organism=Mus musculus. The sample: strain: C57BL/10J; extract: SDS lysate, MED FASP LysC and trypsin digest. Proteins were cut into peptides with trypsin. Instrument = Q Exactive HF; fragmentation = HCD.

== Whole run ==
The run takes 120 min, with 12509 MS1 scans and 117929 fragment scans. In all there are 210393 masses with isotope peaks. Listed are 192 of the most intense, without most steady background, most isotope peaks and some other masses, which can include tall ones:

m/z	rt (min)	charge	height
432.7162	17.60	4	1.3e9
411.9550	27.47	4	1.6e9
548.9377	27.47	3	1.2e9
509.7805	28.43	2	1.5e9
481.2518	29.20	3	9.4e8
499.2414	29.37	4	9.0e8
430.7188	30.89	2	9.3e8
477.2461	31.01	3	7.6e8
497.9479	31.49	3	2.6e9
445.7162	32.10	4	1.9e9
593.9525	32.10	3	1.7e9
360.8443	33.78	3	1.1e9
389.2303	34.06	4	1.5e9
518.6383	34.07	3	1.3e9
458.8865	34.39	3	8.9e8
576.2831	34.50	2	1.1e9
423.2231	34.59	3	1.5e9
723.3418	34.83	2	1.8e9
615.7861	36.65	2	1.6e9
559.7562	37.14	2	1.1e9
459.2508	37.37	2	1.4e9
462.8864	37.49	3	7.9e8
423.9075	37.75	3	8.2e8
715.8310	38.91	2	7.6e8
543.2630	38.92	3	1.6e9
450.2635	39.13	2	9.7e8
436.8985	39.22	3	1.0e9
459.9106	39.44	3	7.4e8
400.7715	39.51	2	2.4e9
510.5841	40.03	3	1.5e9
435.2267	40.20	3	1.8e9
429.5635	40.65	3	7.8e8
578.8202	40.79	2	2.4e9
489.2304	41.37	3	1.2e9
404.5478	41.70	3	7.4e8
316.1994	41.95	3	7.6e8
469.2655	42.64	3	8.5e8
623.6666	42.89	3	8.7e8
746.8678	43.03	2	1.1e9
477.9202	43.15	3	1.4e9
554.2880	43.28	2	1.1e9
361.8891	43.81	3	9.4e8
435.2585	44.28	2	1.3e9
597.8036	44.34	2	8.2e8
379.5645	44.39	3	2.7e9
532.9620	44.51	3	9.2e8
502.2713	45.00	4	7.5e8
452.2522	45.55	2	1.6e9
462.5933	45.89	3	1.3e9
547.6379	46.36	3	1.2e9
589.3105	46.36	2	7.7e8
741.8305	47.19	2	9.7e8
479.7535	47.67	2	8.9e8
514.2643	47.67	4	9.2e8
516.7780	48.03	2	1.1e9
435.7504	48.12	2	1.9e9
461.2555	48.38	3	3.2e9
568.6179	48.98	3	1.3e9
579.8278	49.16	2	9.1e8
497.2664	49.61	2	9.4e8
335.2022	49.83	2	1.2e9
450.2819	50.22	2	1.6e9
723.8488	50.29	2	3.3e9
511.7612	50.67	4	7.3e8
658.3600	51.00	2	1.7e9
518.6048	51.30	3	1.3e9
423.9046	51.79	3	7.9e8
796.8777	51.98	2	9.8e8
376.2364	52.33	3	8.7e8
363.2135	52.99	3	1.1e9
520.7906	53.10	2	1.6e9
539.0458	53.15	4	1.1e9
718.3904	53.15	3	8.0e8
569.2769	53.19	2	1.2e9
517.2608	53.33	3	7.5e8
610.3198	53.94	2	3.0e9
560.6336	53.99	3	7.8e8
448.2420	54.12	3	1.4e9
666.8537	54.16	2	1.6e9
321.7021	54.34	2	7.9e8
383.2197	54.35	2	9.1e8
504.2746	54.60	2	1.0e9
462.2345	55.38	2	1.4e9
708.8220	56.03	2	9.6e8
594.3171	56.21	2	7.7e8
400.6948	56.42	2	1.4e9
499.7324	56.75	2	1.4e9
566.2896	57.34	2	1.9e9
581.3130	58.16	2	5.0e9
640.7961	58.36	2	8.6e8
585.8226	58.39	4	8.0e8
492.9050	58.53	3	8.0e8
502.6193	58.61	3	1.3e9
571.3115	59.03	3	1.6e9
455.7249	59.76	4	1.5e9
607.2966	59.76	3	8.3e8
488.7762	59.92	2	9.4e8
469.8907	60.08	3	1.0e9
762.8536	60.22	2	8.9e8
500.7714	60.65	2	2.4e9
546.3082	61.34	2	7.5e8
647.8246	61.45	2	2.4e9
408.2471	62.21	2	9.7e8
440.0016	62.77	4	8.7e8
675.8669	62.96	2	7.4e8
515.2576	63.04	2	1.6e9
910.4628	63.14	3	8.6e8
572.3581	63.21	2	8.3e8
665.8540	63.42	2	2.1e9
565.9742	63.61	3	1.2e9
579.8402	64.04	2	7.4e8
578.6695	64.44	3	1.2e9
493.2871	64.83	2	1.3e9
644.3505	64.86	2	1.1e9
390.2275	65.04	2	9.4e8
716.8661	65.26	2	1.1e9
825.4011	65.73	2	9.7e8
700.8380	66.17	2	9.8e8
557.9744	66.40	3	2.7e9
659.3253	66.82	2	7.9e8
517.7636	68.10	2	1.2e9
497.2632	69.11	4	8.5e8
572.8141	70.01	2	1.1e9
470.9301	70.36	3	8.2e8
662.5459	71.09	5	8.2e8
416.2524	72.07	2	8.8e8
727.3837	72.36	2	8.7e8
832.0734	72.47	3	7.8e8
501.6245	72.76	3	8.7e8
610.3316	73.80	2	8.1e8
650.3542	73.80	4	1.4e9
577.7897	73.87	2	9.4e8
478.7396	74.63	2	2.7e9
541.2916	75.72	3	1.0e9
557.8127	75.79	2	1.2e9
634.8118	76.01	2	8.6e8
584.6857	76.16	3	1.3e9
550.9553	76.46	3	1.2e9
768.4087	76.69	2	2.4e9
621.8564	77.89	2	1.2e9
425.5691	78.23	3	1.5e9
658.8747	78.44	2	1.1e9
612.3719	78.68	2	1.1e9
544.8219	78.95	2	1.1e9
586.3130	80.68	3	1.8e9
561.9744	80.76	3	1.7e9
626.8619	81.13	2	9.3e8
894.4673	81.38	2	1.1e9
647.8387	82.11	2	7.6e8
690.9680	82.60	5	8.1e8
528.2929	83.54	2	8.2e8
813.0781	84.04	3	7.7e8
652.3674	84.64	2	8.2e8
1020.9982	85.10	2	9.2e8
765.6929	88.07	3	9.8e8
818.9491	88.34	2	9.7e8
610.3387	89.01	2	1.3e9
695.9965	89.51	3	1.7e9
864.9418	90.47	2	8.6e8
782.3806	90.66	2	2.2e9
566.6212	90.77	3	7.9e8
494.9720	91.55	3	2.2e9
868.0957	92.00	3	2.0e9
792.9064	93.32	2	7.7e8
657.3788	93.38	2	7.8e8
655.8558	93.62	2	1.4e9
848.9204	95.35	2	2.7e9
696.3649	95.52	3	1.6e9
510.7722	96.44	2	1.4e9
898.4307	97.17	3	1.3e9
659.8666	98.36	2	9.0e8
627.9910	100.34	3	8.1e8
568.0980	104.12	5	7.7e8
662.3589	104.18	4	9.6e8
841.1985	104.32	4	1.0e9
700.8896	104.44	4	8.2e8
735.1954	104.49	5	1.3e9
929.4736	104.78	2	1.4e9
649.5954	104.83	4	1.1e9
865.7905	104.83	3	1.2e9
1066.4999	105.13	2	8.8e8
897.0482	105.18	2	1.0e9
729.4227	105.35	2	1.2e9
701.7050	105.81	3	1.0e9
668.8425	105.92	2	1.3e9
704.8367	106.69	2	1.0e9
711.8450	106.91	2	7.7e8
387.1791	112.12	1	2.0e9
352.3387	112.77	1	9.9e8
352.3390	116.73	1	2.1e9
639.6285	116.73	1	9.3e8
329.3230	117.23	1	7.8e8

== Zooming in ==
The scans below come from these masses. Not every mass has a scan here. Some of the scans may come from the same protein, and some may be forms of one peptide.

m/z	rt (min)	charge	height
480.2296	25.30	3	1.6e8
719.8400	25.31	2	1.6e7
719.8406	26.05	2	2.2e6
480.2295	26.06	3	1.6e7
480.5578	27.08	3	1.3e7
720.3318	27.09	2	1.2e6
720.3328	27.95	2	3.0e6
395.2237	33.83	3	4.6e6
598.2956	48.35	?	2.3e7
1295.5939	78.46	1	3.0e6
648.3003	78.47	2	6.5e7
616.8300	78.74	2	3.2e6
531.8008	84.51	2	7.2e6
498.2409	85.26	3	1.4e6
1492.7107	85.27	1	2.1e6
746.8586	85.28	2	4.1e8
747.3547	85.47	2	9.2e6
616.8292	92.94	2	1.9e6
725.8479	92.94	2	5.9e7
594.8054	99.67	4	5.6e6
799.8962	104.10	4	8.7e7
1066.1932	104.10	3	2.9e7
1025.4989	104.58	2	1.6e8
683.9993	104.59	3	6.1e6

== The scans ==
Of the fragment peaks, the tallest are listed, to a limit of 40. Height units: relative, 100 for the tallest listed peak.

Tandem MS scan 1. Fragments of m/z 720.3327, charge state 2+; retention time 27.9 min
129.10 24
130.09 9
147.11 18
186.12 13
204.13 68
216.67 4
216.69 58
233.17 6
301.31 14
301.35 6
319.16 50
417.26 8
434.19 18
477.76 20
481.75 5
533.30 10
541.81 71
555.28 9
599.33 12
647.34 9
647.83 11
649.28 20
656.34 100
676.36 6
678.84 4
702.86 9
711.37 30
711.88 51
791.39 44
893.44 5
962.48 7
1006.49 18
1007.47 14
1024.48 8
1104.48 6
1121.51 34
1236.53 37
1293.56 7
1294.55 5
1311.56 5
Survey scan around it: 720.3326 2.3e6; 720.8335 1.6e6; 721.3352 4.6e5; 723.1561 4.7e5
Top candidate: IFRQMDTNN(deam)DGK - confident
Protein: Neuron-specific calcium-binding protein hippocalcin (Hpca, P84075) (or a close relative)
Ions assigned:
129.10 24 y1-H2O+
130.09 9 y1-NH3+
147.11 18 y1+
186.12 13 y2-H2O+
204.13 68 y2+
216.67 4 n/a
216.69 58 n/a
233.17 6 a2+
301.31 14 n/a
301.35 6 n/a
319.16 50 y3+
417.26 8 b3+
434.19 18 y4+
477.76 20 n/a
481.75 5 n/a
533.30 10 n/a
541.81 71 n/a
555.28 9 n/a
599.33 12 n/a
647.34 9 n/a
647.83 11 n/a
649.28 20 y6+
656.34 100 n/a
676.36 6 b5+
678.84 4 n/a
702.86 9 n/a
711.37 30 n/a
711.88 51 n/a
791.39 44 b6+
893.44 5 n/a
962.48 7 n/a
1006.49 18 b8+
1007.47 14 n/a
1024.48 8 n/a
1104.48 6 b9-NH3+
1121.51 34 b9+
1236.53 37 b10+
1293.56 7 b11+
1294.55 5 n/a
1311.56 5 n/a

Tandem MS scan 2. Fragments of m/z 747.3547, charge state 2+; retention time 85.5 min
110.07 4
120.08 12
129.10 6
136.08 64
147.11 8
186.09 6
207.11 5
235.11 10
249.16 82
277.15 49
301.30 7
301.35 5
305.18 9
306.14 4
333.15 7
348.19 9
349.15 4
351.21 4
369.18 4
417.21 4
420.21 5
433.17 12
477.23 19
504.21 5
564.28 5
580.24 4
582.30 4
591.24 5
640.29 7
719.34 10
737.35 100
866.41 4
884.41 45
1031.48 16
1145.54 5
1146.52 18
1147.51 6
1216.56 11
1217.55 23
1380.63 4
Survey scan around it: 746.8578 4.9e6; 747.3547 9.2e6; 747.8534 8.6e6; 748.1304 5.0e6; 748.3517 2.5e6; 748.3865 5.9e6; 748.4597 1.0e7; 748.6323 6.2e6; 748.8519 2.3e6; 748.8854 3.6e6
Top candidate: IYAN(deam)FFPYGDASK - fairly confident
Protein: Neuron-specific calcium-binding protein hippocalcin (Hpca, P84075) (or a close relative)
Ions assigned:
110.07 4 n/a
120.08 12 imm F
129.10 6 y1-H2O+
136.08 64 imm Y
147.11 8 y1+
186.09 6 n/a
207.11 5 internal-YA-CO
235.11 10 internal-YA
249.16 82 a2+
277.15 49 b2+
301.30 7 n/a
301.35 5 n/a
305.18 9 y3+
306.14 4 n/a
333.15 7 n/a
348.19 9 b3+
349.15 4 n/a
351.21 4 n/a
369.18 4 y7++
417.21 4 n/a
420.21 5 y4+
433.17 12 internal-PYGD
477.23 19 y5+
504.21 5 internal-PYGDA
564.28 5 n/a
580.24 4 n/a
582.30 4 n/a
591.24 5 internal-PYGDAS
640.29 7 y6+
719.34 10 y7-H2O+
737.35 100 y7+
866.41 4 y8-H2O+
884.41 45 y8+
1031.48 16 y9+
1145.54 5 n/a
1146.52 18 y10+
1147.51 6 n/a
1216.56 11 n/a
1217.55 23 y11+
1380.63 4 y12+

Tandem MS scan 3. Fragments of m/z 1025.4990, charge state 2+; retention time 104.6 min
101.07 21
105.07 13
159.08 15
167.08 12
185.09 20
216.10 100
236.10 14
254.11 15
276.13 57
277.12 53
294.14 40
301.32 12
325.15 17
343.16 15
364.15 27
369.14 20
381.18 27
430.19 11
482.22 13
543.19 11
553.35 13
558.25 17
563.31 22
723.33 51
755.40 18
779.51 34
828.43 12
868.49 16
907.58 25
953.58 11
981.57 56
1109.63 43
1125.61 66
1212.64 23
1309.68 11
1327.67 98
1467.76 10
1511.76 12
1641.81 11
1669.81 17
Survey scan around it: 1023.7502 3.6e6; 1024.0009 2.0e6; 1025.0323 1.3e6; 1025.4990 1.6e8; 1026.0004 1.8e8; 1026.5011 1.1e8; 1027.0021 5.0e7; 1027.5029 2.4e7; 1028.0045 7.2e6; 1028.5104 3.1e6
Top candidate: SDPSIVRLLQCDPSSASQF - confident
Protein: Neuron-specific calcium-binding protein hippocalcin (Hpca, P84075) (or a close relative)
Ions assigned:
101.07 21 imm Q
105.07 13 n/a
159.08 15 internal-SA
167.08 12 internal-PS-H2O
185.09 20 internal-PS
216.10 100 internal-SQ
236.10 14 n/a
254.11 15 n/a
276.13 57 y2-H2O+
277.12 53 y2-NH3+
294.14 40 y2+
301.32 12 n/a
325.15 17 n/a
343.16 15 internal-PSSA
364.15 27 y3-NH3+
369.14 20 b4-H2O+
381.18 27 y3+
430.19 11 internal-PSSAS
482.22 13 b5-H2O+
543.19 11 n/a
553.35 13 internal-PSIVR
558.25 17 internal-PSSASQ
563.31 22 n/a
723.33 51 y7+
755.40 18 b7+
779.51 34 n/a
828.43 12 n/a
868.49 16 b8+
907.58 25 n/a
953.58 11 a9+
981.57 56 b9+
1109.63 43 b10+
1125.61 66 n/a
1212.64 23 b11+
1309.68 11 n/a
1327.67 98 b12+
1467.76 10 n/a
1511.76 12 b14+
1641.81 11 n/a
1669.81 17 b16+

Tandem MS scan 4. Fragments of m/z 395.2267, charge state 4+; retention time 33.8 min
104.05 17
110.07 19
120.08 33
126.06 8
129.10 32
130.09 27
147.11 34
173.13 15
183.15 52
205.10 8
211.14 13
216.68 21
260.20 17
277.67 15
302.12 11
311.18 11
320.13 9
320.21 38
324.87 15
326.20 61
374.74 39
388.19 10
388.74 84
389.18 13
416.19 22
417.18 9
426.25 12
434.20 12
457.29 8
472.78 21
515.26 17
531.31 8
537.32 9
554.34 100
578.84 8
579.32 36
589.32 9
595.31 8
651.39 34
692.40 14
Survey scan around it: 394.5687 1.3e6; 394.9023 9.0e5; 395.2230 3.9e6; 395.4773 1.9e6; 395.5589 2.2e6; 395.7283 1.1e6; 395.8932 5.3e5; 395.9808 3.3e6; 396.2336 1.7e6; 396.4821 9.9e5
Top candidate: unidentified

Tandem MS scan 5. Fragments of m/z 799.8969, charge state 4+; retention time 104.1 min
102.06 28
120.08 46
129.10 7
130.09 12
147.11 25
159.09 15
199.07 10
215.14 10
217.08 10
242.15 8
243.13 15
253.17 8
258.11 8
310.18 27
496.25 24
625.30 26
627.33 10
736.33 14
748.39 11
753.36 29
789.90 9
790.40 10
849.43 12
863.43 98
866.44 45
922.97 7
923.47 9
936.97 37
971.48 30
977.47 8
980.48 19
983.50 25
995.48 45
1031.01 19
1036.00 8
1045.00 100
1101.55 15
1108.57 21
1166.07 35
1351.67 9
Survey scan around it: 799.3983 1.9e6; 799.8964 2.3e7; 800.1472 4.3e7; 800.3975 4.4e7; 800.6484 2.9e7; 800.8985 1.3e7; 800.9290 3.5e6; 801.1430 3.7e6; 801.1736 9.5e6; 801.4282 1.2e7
Top candidate: LRPEMLQDLRENTEFSELELQEWYK - confident
Protein: Neuron-specific calcium-binding protein hippocalcin (Hpca, P84075)
Ions assigned:
102.06 28 imm E
120.08 46 imm F
129.10 7 y1-H2O+
130.09 12 y1-NH3+
147.11 25 y1+
159.09 15 imm W
199.07 10 n/a
215.14 10 internal-EL-CO
217.08 10 n/a
242.15 8 internal-LQ
243.13 15 internal-EL
253.17 8 b2-NH3+
258.11 8 internal-QE
310.18 27 y2+
496.25 24 y3+
625.30 26 y4+
627.33 10 b5+
736.33 14 y5-NH3+
748.39 11 b12++
753.36 29 y5+
789.90 9 b13-H2O++
790.40 10 b13-NH3++
849.43 12 n/a
863.43 98 b14++
866.44 45 y6+
922.97 7 n/a
923.47 9 n/a
936.97 37 b15++
971.48 30 b16-H2O++
977.47 8 y7-H2O+
980.48 19 b16++
983.50 25 b8+
995.48 45 y7+
1031.01 19 n/a
1036.00 8 b17-H2O++
1045.00 100 b17++
1101.55 15 b18++
1108.57 21 y8+
1166.07 35 b19++
1351.67 9 n/a

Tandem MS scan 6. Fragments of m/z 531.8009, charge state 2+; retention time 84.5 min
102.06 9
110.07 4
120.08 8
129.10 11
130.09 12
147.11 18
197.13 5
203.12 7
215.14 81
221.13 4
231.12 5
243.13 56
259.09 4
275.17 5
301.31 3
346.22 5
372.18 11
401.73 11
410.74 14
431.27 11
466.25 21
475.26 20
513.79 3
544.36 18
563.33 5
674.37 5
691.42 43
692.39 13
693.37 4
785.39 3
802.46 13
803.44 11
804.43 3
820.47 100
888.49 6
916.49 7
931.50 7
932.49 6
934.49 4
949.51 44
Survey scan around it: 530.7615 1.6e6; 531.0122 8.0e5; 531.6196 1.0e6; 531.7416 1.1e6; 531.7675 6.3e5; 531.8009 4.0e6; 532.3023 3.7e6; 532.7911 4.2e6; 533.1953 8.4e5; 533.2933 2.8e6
Top candidate: LEEFIRGAK - confident
Protein: Neuron-specific calcium-binding protein hippocalcin (Hpca, P84075) (or a close relative)
Ions assigned:
102.06 9 imm E
110.07 4 n/a
120.08 8 imm F
129.10 11 y1-H2O+
130.09 12 y1-NH3+
147.11 18 y1+
197.13 5 n/a
203.12 7 n/a
215.14 81 a2+
221.13 4 n/a
231.12 5 n/a
243.13 56 b2+
259.09 4 internal-EE
275.17 5 y3+
301.31 3 n/a
346.22 5 y6++
372.18 11 b3+
401.73 11 y7-H2O++
410.74 14 y7++
431.27 11 y4+
466.25 21 y8-H2O++
475.26 20 y8++
513.79 3 n/a
544.36 18 y5+
563.33 5 n/a
674.37 5 n/a
691.42 43 y6+
692.39 13 n/a
693.37 4 n/a
785.39 3 n/a
802.46 13 y7-H2O+
803.44 11 y7-NH3+
804.43 3 n/a
820.47 100 y7+
888.49 6 a8+
916.49 7 b8+
931.50 7 y8-H2O+
932.49 6 y8-NH3+
934.49 4 n/a
949.51 44 y8+

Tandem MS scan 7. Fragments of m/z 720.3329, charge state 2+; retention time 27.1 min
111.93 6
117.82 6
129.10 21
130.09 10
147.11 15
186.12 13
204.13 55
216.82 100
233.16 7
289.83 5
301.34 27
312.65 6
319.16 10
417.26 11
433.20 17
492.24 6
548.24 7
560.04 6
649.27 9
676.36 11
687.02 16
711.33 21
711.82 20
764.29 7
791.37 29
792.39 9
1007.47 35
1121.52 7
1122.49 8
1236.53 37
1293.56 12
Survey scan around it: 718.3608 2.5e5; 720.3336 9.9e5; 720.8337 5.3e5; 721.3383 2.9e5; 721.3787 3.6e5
The same precursor as scan 1. A modification may sit on another residue here, which would move the fragments between the two sites. Recurring here: scan 1's b6+, b9+, b10+, b11+, y1+, y2+, y3+ and y6+.
Top candidate: IFRQMDTN(deam)NDGK - confident
Protein: Neuron-specific calcium-binding protein hippocalcin (Hpca, P84075) (or a close relative)
Ions assigned:
111.93 6 n/a
117.82 6 n/a
129.10 21 y1-H2O+
130.09 10 y1-NH3+
147.11 15 y1+
186.12 13 y2-H2O+
204.13 55 y2+
216.82 100 n/a
233.16 7 a2+
289.83 5 n/a
301.34 27 n/a
312.65 6 n/a
319.16 10 y3+
417.26 11 b3+
433.20 17 y4+
492.24 6 n/a
548.24 7 y5+
560.04 6 n/a
649.27 9 y6+
676.36 11 b5+
687.02 16 n/a
711.33 21 precursor-H2O++
711.82 20 precursor-NH3++
764.29 7 n/a
791.37 29 b6+
792.39 9 n/a
1007.47 35 b8+
1121.52 7 b9+
1122.49 8 n/a
1236.53 37 b10+
1293.56 12 b11+

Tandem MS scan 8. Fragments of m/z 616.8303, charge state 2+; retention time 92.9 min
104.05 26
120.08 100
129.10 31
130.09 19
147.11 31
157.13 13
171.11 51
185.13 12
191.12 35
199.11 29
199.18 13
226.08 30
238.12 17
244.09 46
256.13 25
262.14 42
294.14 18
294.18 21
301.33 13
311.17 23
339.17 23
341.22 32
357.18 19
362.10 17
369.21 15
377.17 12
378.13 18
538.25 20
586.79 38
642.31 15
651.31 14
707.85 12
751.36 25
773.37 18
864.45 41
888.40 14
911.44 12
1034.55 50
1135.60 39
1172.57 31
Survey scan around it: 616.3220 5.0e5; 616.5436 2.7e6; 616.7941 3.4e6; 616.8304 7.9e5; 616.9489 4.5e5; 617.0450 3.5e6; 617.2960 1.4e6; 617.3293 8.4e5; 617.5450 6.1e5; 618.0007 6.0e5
Top candidate: PTGILNVDEFK - confident
Protein: Neuron-specific calcium-binding protein hippocalcin (Hpca, P84075)
Ions assigned:
104.05 26 n/a
120.08 100 imm F
129.10 31 y1-H2O+
130.09 19 y1-NH3+
147.11 31 y1+
157.13 13 n/a
171.11 51 a2+
185.13 12 n/a
191.12 35 n/a
199.11 29 b2+
199.18 13 n/a
226.08 30 n/a
238.12 17 b3-H2O+
244.09 46 n/a
256.13 25 b3+
262.14 42 n/a
294.14 18 n/a
294.18 21 y2+
301.33 13 n/a
311.17 23 n/a
339.17 23 n/a
341.22 32 a4+
357.18 19 n/a
362.10 17 n/a
369.21 15 b4+
377.17 12 n/a
378.13 18 n/a
538.25 20 y4+
586.79 38 n/a
642.31 15 n/a
651.31 14 n/a
707.85 12 n/a
751.36 25 y6+
773.37 18 n/a
864.45 41 y7+
888.40 14 n/a
911.44 12 n/a
1034.55 50 y9+
1135.60 39 y10+
1172.57 31 n/a

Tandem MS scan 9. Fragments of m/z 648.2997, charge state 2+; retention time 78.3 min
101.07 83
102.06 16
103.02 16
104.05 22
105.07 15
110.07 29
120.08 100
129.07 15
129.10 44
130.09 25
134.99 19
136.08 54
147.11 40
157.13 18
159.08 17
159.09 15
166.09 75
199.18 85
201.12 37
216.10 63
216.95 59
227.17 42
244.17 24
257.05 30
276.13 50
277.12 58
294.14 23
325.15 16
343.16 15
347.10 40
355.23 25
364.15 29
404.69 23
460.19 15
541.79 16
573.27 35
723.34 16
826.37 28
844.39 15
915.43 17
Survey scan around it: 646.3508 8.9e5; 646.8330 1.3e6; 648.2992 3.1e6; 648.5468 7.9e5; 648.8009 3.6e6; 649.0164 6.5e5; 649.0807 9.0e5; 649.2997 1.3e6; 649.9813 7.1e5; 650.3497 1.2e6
Relative to scan 3, the neutral mass is about 754.40 Da lighter. Recurring here: that scan's y2+ and y7+. Shifted by that mass: scan 3's b9+ to 227.17 (b2+ here), b10+ to 355.23 (b3+ here), b12+ to 573.27 (b5+ here), b16+ to 915.43 (b9+ here).
Top candidate: LLQCDPSSASQF - confident
Protein: Neuron-specific calcium-binding protein hippocalcin (Hpca, P84075) (or a close relative)
Ions assigned:
101.07 83 imm Q
102.06 16 n/a
103.02 16 n/a
104.05 22 n/a
105.07 15 n/a
110.07 29 n/a
120.08 100 imm F
129.07 15 n/a
129.10 44 n/a
130.09 25 n/a
134.99 19 n/a
136.08 54 n/a
147.11 40 n/a
157.13 18 n/a
159.08 17 internal-SA
159.09 15 n/a
166.09 75 y1+
199.18 85 a2+
201.12 37 n/a
216.10 63 internal-SQ
216.95 59 n/a
227.17 42 b2+
244.17 24 n/a
257.05 30 n/a
276.13 50 y2-H2O+
277.12 58 y2-NH3+
294.14 23 y2+
325.15 16 n/a
343.16 15 internal-PSSA
347.10 40 internal-QCD
355.23 25 b3+
364.15 29 y3-NH3+
404.69 23 n/a
460.19 15 internal-LQCD
541.79 16 n/a
573.27 35 b5+
723.34 16 y7+
826.37 28 b8-H2O+
844.39 15 b8+
915.43 17 b9+

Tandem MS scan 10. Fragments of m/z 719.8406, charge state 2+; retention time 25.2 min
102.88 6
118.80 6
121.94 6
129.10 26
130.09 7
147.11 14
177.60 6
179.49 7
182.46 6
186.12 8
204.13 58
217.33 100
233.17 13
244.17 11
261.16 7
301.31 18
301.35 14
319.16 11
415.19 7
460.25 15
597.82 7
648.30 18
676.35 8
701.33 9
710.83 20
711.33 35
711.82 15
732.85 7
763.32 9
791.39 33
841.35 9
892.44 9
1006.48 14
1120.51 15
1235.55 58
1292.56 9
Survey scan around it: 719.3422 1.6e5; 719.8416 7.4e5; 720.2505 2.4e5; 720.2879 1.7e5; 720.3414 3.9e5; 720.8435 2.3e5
Against scan 1, the neutral mass is about 0.98 Da lighter. Recurring here: scan 1's b5+, b6+, b8+, y1+, y2+ and y3+. Moved by the same mass: that scan's b9+ to 1120.51, b10+ to 1235.55, b11+ to 1292.56, y6+ to 648.30.
Top candidate: IFRQMDTNNDGK - confident
Protein: Neuron-specific calcium-binding protein hippocalcin (Hpca, P84075) (or a close relative)
Ions assigned:
102.88 6 n/a
118.80 6 n/a
121.94 6 n/a
129.10 26 y1-H2O+
130.09 7 y1-NH3+
147.11 14 y1+
177.60 6 n/a
179.49 7 n/a
182.46 6 n/a
186.12 8 y2-H2O+
204.13 58 y2+
217.33 100 n/a
233.17 13 a2+
244.17 11 n/a
261.16 7 b2+
301.31 18 n/a
301.35 14 n/a
319.16 11 y3+
415.19 7 y4-H2O+
460.25 15 n/a
597.82 7 n/a
648.30 18 y6+
676.35 8 b5+
701.33 9 n/a
710.83 20 precursor-H2O++
711.33 35 precursor-NH3++
711.82 15 n/a
732.85 7 n/a
763.32 9 y7+
791.39 33 b6+
841.35 9 n/a
892.44 9 b7+
1006.48 14 b8+
1120.51 15 b9+
1235.55 58 b10+
1292.56 9 b11+

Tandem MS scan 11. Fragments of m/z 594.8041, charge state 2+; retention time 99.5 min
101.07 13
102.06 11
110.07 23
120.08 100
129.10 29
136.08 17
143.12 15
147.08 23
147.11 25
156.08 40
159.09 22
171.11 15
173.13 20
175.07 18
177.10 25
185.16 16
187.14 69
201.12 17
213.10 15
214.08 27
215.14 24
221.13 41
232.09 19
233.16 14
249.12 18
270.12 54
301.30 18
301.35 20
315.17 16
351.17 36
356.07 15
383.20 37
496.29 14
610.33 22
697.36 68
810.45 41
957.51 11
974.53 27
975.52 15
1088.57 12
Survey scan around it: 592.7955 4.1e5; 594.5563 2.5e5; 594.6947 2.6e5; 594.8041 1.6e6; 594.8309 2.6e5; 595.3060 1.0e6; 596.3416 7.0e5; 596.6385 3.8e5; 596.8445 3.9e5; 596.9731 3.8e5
Top candidate: SSGFLSNLLGGH - confident
Protein: Reticulophagy regulator 1 (Retreg1, Q8VE91)
Ions assigned:
101.07 13 n/a
102.06 11 n/a
110.07 23 imm H
120.08 100 imm F
129.10 29 n/a
136.08 17 n/a
143.12 15 internal-LG-CO
147.08 23 a2+
147.11 25 n/a
156.08 40 y1+
159.09 22 n/a
171.11 15 internal-LG
173.13 20 internal-LS-CO
175.07 18 b2+
177.10 25 n/a
185.16 16 n/a
187.14 69 n/a
201.12 17 internal-LS
213.10 15 y2+
214.08 27 b3-H2O+
215.14 24 n/a
221.13 41 n/a
232.09 19 b3+
233.16 14 n/a
249.12 18 n/a
270.12 54 y3+
301.30 18 n/a
301.35 20 n/a
315.17 16 internal-LSN
351.17 36 n/a
356.07 15 n/a
383.20 37 y4+
496.29 14 y5+
610.33 22 y6+
697.36 68 y7+
810.45 41 y8+
957.51 11 y9+
974.53 27 n/a
975.52 15 n/a
1088.57 12 n/a

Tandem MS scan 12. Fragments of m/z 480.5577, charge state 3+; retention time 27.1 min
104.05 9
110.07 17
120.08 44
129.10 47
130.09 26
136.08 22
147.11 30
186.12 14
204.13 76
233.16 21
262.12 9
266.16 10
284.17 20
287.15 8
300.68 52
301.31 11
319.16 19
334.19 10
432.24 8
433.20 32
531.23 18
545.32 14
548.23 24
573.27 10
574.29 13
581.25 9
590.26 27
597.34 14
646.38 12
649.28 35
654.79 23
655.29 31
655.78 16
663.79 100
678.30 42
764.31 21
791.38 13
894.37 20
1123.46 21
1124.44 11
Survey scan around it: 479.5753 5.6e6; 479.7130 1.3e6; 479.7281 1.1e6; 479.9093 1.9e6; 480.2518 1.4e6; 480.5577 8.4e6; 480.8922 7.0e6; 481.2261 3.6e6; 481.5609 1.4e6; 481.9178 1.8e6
Same neutral mass as scan 7, in a different charge state and at about the same time. Recurring here: that scan's b6+, y1+, y2+, y3+, y4+, y5+ and y6+.
Top candidate: IFRQMDTN(deam)NDGK - fairly confident; alternatively IFRQMDTNN(deam)DGK - doubtful
Protein: Neuron-specific calcium-binding protein hippocalcin (Hpca, P84075) (or a close relative)
Ions assigned (first sequence):
104.05 9 imm M
110.07 17 n/a
120.08 44 imm F
129.10 47 y1-H2O+
130.09 26 y1-NH3+
136.08 22 n/a
147.11 30 y1+
186.12 14 y2-H2O+
204.13 76 y2+
233.16 21 a2+
262.12 9 n/a
266.16 10 n/a
284.17 20 n/a
287.15 8 n/a
300.68 52 n/a
301.31 11 n/a
319.16 19 y3+
334.19 10 n/a
432.24 8 internal-FRQ
433.20 32 y4+
531.23 18 internal-RQMD
545.32 14 b4+
548.23 24 y5+
573.27 10 n/a
574.29 13 n/a
581.25 9 y10-H2O++
590.26 27 y10++
597.34 14 n/a
646.38 12 n/a
649.28 35 y6+
654.79 23 y11-H2O++
655.29 31 y11-H2O++ isotope
655.78 16 n/a
663.79 100 y11++
678.30 42 n/a
764.31 21 y7+
791.38 13 b6+
894.37 20 n/a
1123.46 21 n/a
1124.44 11 n/a

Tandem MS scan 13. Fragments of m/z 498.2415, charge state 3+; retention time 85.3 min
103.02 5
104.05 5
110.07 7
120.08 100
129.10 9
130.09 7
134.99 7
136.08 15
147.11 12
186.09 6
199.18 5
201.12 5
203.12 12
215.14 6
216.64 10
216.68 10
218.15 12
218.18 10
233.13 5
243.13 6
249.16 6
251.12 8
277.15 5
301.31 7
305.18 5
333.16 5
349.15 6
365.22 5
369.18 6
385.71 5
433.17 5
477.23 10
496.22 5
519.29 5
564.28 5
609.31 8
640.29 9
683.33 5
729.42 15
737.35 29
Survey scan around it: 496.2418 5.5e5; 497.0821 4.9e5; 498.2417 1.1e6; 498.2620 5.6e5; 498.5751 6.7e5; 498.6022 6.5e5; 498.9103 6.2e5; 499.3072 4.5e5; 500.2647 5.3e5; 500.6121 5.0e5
Against scan 2, the neutral mass is about 0.99 Da lighter. Recurring here: that scan's b2+, y1+, y3+, y5+, y6+, y7+ and y7++.
Top candidate: IYANFFPYGDASK - confident
Protein: Neuron-specific calcium-binding protein hippocalcin (Hpca, P84075) (or a close relative)
Ions assigned:
103.02 5 n/a
104.05 5 n/a
110.07 7 n/a
120.08 100 imm F
129.10 9 y1-H2O+
130.09 7 y1-NH3+
134.99 7 n/a
136.08 15 imm Y
147.11 12 y1+
186.09 6 internal-AN
199.18 5 n/a
201.12 5 n/a
203.12 12 n/a
215.14 6 n/a
216.64 10 n/a
216.68 10 n/a
218.15 12 n/a
218.18 10 n/a
233.13 5 n/a
243.13 6 n/a
249.16 6 a2+
251.12 8 n/a
277.15 5 b2+
301.31 7 n/a
305.18 5 y3+
333.16 5 internal-ANF
349.15 6 internal-YAN
365.22 5 n/a
369.18 6 y7++
385.71 5 n/a
433.17 5 internal-PYGD
477.23 10 y5+
496.22 5 internal-YANF
519.29 5 n/a
564.28 5 n/a
609.31 8 b5+
640.29 9 y6+
683.33 5 n/a
729.42 15 n/a
737.35 29 y7+

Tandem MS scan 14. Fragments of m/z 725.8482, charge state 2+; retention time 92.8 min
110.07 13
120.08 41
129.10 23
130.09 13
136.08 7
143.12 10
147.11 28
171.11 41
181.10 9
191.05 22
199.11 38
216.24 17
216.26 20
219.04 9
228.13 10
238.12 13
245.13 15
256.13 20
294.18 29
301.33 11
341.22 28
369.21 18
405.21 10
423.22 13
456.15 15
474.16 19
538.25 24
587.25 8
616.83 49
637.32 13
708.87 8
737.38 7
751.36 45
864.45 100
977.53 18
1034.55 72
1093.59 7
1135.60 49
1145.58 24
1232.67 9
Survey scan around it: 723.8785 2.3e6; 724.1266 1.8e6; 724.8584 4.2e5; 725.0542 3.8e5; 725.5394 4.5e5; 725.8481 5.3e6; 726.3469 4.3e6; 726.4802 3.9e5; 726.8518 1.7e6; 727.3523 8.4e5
Compared with scan 8, this peptide measures about 218.04 Da heavier. The two peak together, so the shorter may have broken off the longer in the ion source. The peaks in common include that scan's y1+, y2+, y4+, y6+, y7+, y9+ and y10+. Shifted by that mass: that scan's b3+ to 474.16 (b5+ here), b4+ to 587.25 (b6+ here).
Top candidate: DCPTGILNVDEFK - confident
Protein: Neuron-specific calcium-binding protein hippocalcin (Hpca, P84075)
Ions assigned:
110.07 13 n/a
120.08 41 imm F
129.10 23 y1-H2O+
130.09 13 y1-NH3+
136.08 7 n/a
143.12 10 internal-GI-CO
147.11 28 y1+
171.11 41 internal-GI
181.10 9 internal-PT-H2O
191.05 22 a2+
199.11 38 internal-PT
216.24 17 n/a
216.26 20 n/a
219.04 9 b2+
228.13 10 internal-LN
238.12 13 internal-PTG-H2O
245.13 15 n/a
256.13 20 internal-PTG
294.18 29 y2+
301.33 11 n/a
341.22 28 internal-ILN
369.21 18 internal-PTGI
405.21 10 y3-H2O+
423.22 13 y3+
456.15 15 b5-H2O+
474.16 19 b5+
538.25 24 y4+
587.25 8 b6+
616.83 49 y11++
637.32 13 y5+
708.87 8 n/a
737.38 7 n/a
751.36 45 y6+
864.45 100 y7+
977.53 18 y8+
1034.55 72 y9+
1093.59 7 n/a
1135.60 49 y10+
1145.58 24 n/a
1232.67 9 n/a

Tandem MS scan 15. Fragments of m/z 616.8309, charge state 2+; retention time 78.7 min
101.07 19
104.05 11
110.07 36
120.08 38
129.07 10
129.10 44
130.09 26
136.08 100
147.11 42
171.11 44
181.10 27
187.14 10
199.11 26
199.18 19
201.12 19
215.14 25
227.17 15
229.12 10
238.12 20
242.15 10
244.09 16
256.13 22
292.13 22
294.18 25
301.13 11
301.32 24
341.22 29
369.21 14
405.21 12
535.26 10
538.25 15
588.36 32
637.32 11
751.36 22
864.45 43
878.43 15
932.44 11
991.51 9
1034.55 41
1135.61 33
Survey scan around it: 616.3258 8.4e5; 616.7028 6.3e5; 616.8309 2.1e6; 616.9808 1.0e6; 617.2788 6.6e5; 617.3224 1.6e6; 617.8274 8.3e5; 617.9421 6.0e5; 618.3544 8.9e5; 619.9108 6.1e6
Same precursor as scan 8, but 14 min earlier. Shared peaks include that scan's b4+, y1+, y2+, y4+, y6+, y7+, y9+ and y10+.
Top candidate: PTGILNVDEFK - confident
Protein: Neuron-specific calcium-binding protein hippocalcin (Hpca, P84075)
Ions assigned:
101.07 19 n/a
104.05 11 n/a
110.07 36 n/a
120.08 38 imm F
129.07 10 n/a
129.10 44 y1-H2O+
130.09 26 y1-NH3+
136.08 100 n/a
147.11 42 y1+
171.11 44 a2+
181.10 27 b2-H2O+
187.14 10 n/a
199.11 26 b2+
199.18 19 internal-IL-CO
201.12 19 n/a
215.14 25 n/a
227.17 15 internal-IL
229.12 10 n/a
238.12 20 b3-H2O+
242.15 10 n/a
244.09 16 n/a
256.13 22 b3+
292.13 22 n/a
294.18 25 y2+
301.13 11 n/a
301.32 24 n/a
341.22 29 a4+
369.21 14 b4+
405.21 12 y3-H2O+
535.26 10 n/a
538.25 15 y4+
588.36 32 n/a
637.32 11 y5+
751.36 22 y6+
864.45 43 y7+
878.43 15 n/a
932.44 11 n/a
991.51 9 n/a
1034.55 41 y9+
1135.61 33 y10+

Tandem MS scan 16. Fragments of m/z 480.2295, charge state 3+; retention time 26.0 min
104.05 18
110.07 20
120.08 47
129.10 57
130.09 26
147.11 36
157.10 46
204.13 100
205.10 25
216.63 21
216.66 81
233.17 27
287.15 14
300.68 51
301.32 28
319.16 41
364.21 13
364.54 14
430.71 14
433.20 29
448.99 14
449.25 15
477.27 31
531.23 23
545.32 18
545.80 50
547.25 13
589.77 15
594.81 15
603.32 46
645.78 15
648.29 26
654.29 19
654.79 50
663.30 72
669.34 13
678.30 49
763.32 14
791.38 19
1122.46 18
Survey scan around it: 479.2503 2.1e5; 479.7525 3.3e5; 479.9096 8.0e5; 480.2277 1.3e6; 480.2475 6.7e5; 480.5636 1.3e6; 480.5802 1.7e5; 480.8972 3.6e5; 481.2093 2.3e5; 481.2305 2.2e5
The same neutral mass as scan 10, in a different charge state. Recurring here: that scan's b6+, y1+, y2+, y3+, y6+ and y7+.
Top candidate: IFRQMDTNNDGK - confident
Protein: Neuron-specific calcium-binding protein hippocalcin (Hpca, P84075) (or a close relative)
Ions assigned:
104.05 18 imm M
110.07 20 n/a
120.08 47 imm F
129.10 57 y1-H2O+
130.09 26 y1-NH3+
147.11 36 y1+
157.10 46 n/a
204.13 100 y2+
205.10 25 n/a
216.63 21 n/a
216.66 81 n/a
233.17 27 a2+
287.15 14 n/a
300.68 51 n/a
301.32 28 n/a
319.16 41 y3+
364.21 13 n/a
364.54 14 n/a
430.71 14 n/a
433.20 29 y4+
448.99 14 n/a
449.25 15 n/a
477.27 31 n/a
531.23 23 internal-RQMD
545.32 18 b4+
545.80 50 n/a
547.25 13 y5+
589.77 15 y10++
594.81 15 n/a
603.32 46 n/a
645.78 15 n/a
648.29 26 y6+
654.29 19 y11-H2O++
654.79 50 y11-NH3++
663.30 72 y11++
669.34 13 n/a
678.30 49 n/a
763.32 14 y7+
791.38 19 b6+
1122.46 18 n/a

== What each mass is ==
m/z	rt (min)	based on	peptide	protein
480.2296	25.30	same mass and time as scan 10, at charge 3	IFRQMDTNNDGK	Hpca (or a close relative)
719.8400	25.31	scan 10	IFRQMDTNNDGK	Hpca (or a close relative)
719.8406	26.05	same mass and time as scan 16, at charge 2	IFRQMDTNNDGK	Hpca (or a close relative)
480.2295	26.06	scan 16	IFRQMDTNNDGK	Hpca (or a close relative)
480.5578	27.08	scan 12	IFRQMDTN(deam)NDGK (site uncertain)	Hpca (or a close relative)
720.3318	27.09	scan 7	IFRQMDTN(deam)NDGK	Hpca (or a close relative)
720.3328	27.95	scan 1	IFRQMDTNN(deam)DGK	Hpca (or a close relative)
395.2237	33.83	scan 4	no label	-
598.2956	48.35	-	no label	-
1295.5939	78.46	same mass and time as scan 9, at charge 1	LLQCDPSSASQF	Hpca (or a close relative)
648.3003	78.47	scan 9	LLQCDPSSASQF	Hpca (or a close relative)
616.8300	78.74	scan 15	PTGILNVDEFK	Hpca
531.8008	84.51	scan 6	LEEFIRGAK	Hpca (or a close relative)
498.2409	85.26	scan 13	IYANFFPYGDASK	Hpca (or a close relative)
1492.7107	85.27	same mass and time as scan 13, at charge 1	IYANFFPYGDASK	Hpca (or a close relative)
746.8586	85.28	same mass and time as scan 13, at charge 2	IYANFFPYGDASK	Hpca (or a close relative)
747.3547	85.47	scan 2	IYAN(deam)FFPYGDASK	Hpca (or a close relative)
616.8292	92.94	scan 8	PTGILNVDEFK	Hpca
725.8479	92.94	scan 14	DCPTGILNVDEFK	Hpca
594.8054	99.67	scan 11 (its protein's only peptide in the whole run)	SSGFLSNLLGGH	Retreg1 (rests on one peptide)
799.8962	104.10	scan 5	LRPEMLQDLRENTEFSELELQEWYK	Hpca
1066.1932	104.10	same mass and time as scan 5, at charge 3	LRPEMLQDLRENTEFSELELQEWYK	Hpca
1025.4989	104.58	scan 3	SDPSIVRLLQCDPSSASQF	Hpca (or a close relative)
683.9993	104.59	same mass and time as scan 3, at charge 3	SDPSIVRLLQCDPSSASQF	Hpca (or a close relative)

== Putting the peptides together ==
- Scans 1, 2, 3, 5, 6, 7, 8, 9, 10, 12, 13, 14, 15 and 16: 8 peptides of Neuron-specific calcium-binding protein hippocalcin (Hpca, P84075). These scans cover residues 8-32, 37-49, 51-63, 152-163 and 166-193 of its 193 residues. 5 of the peptides could also come from a close relative.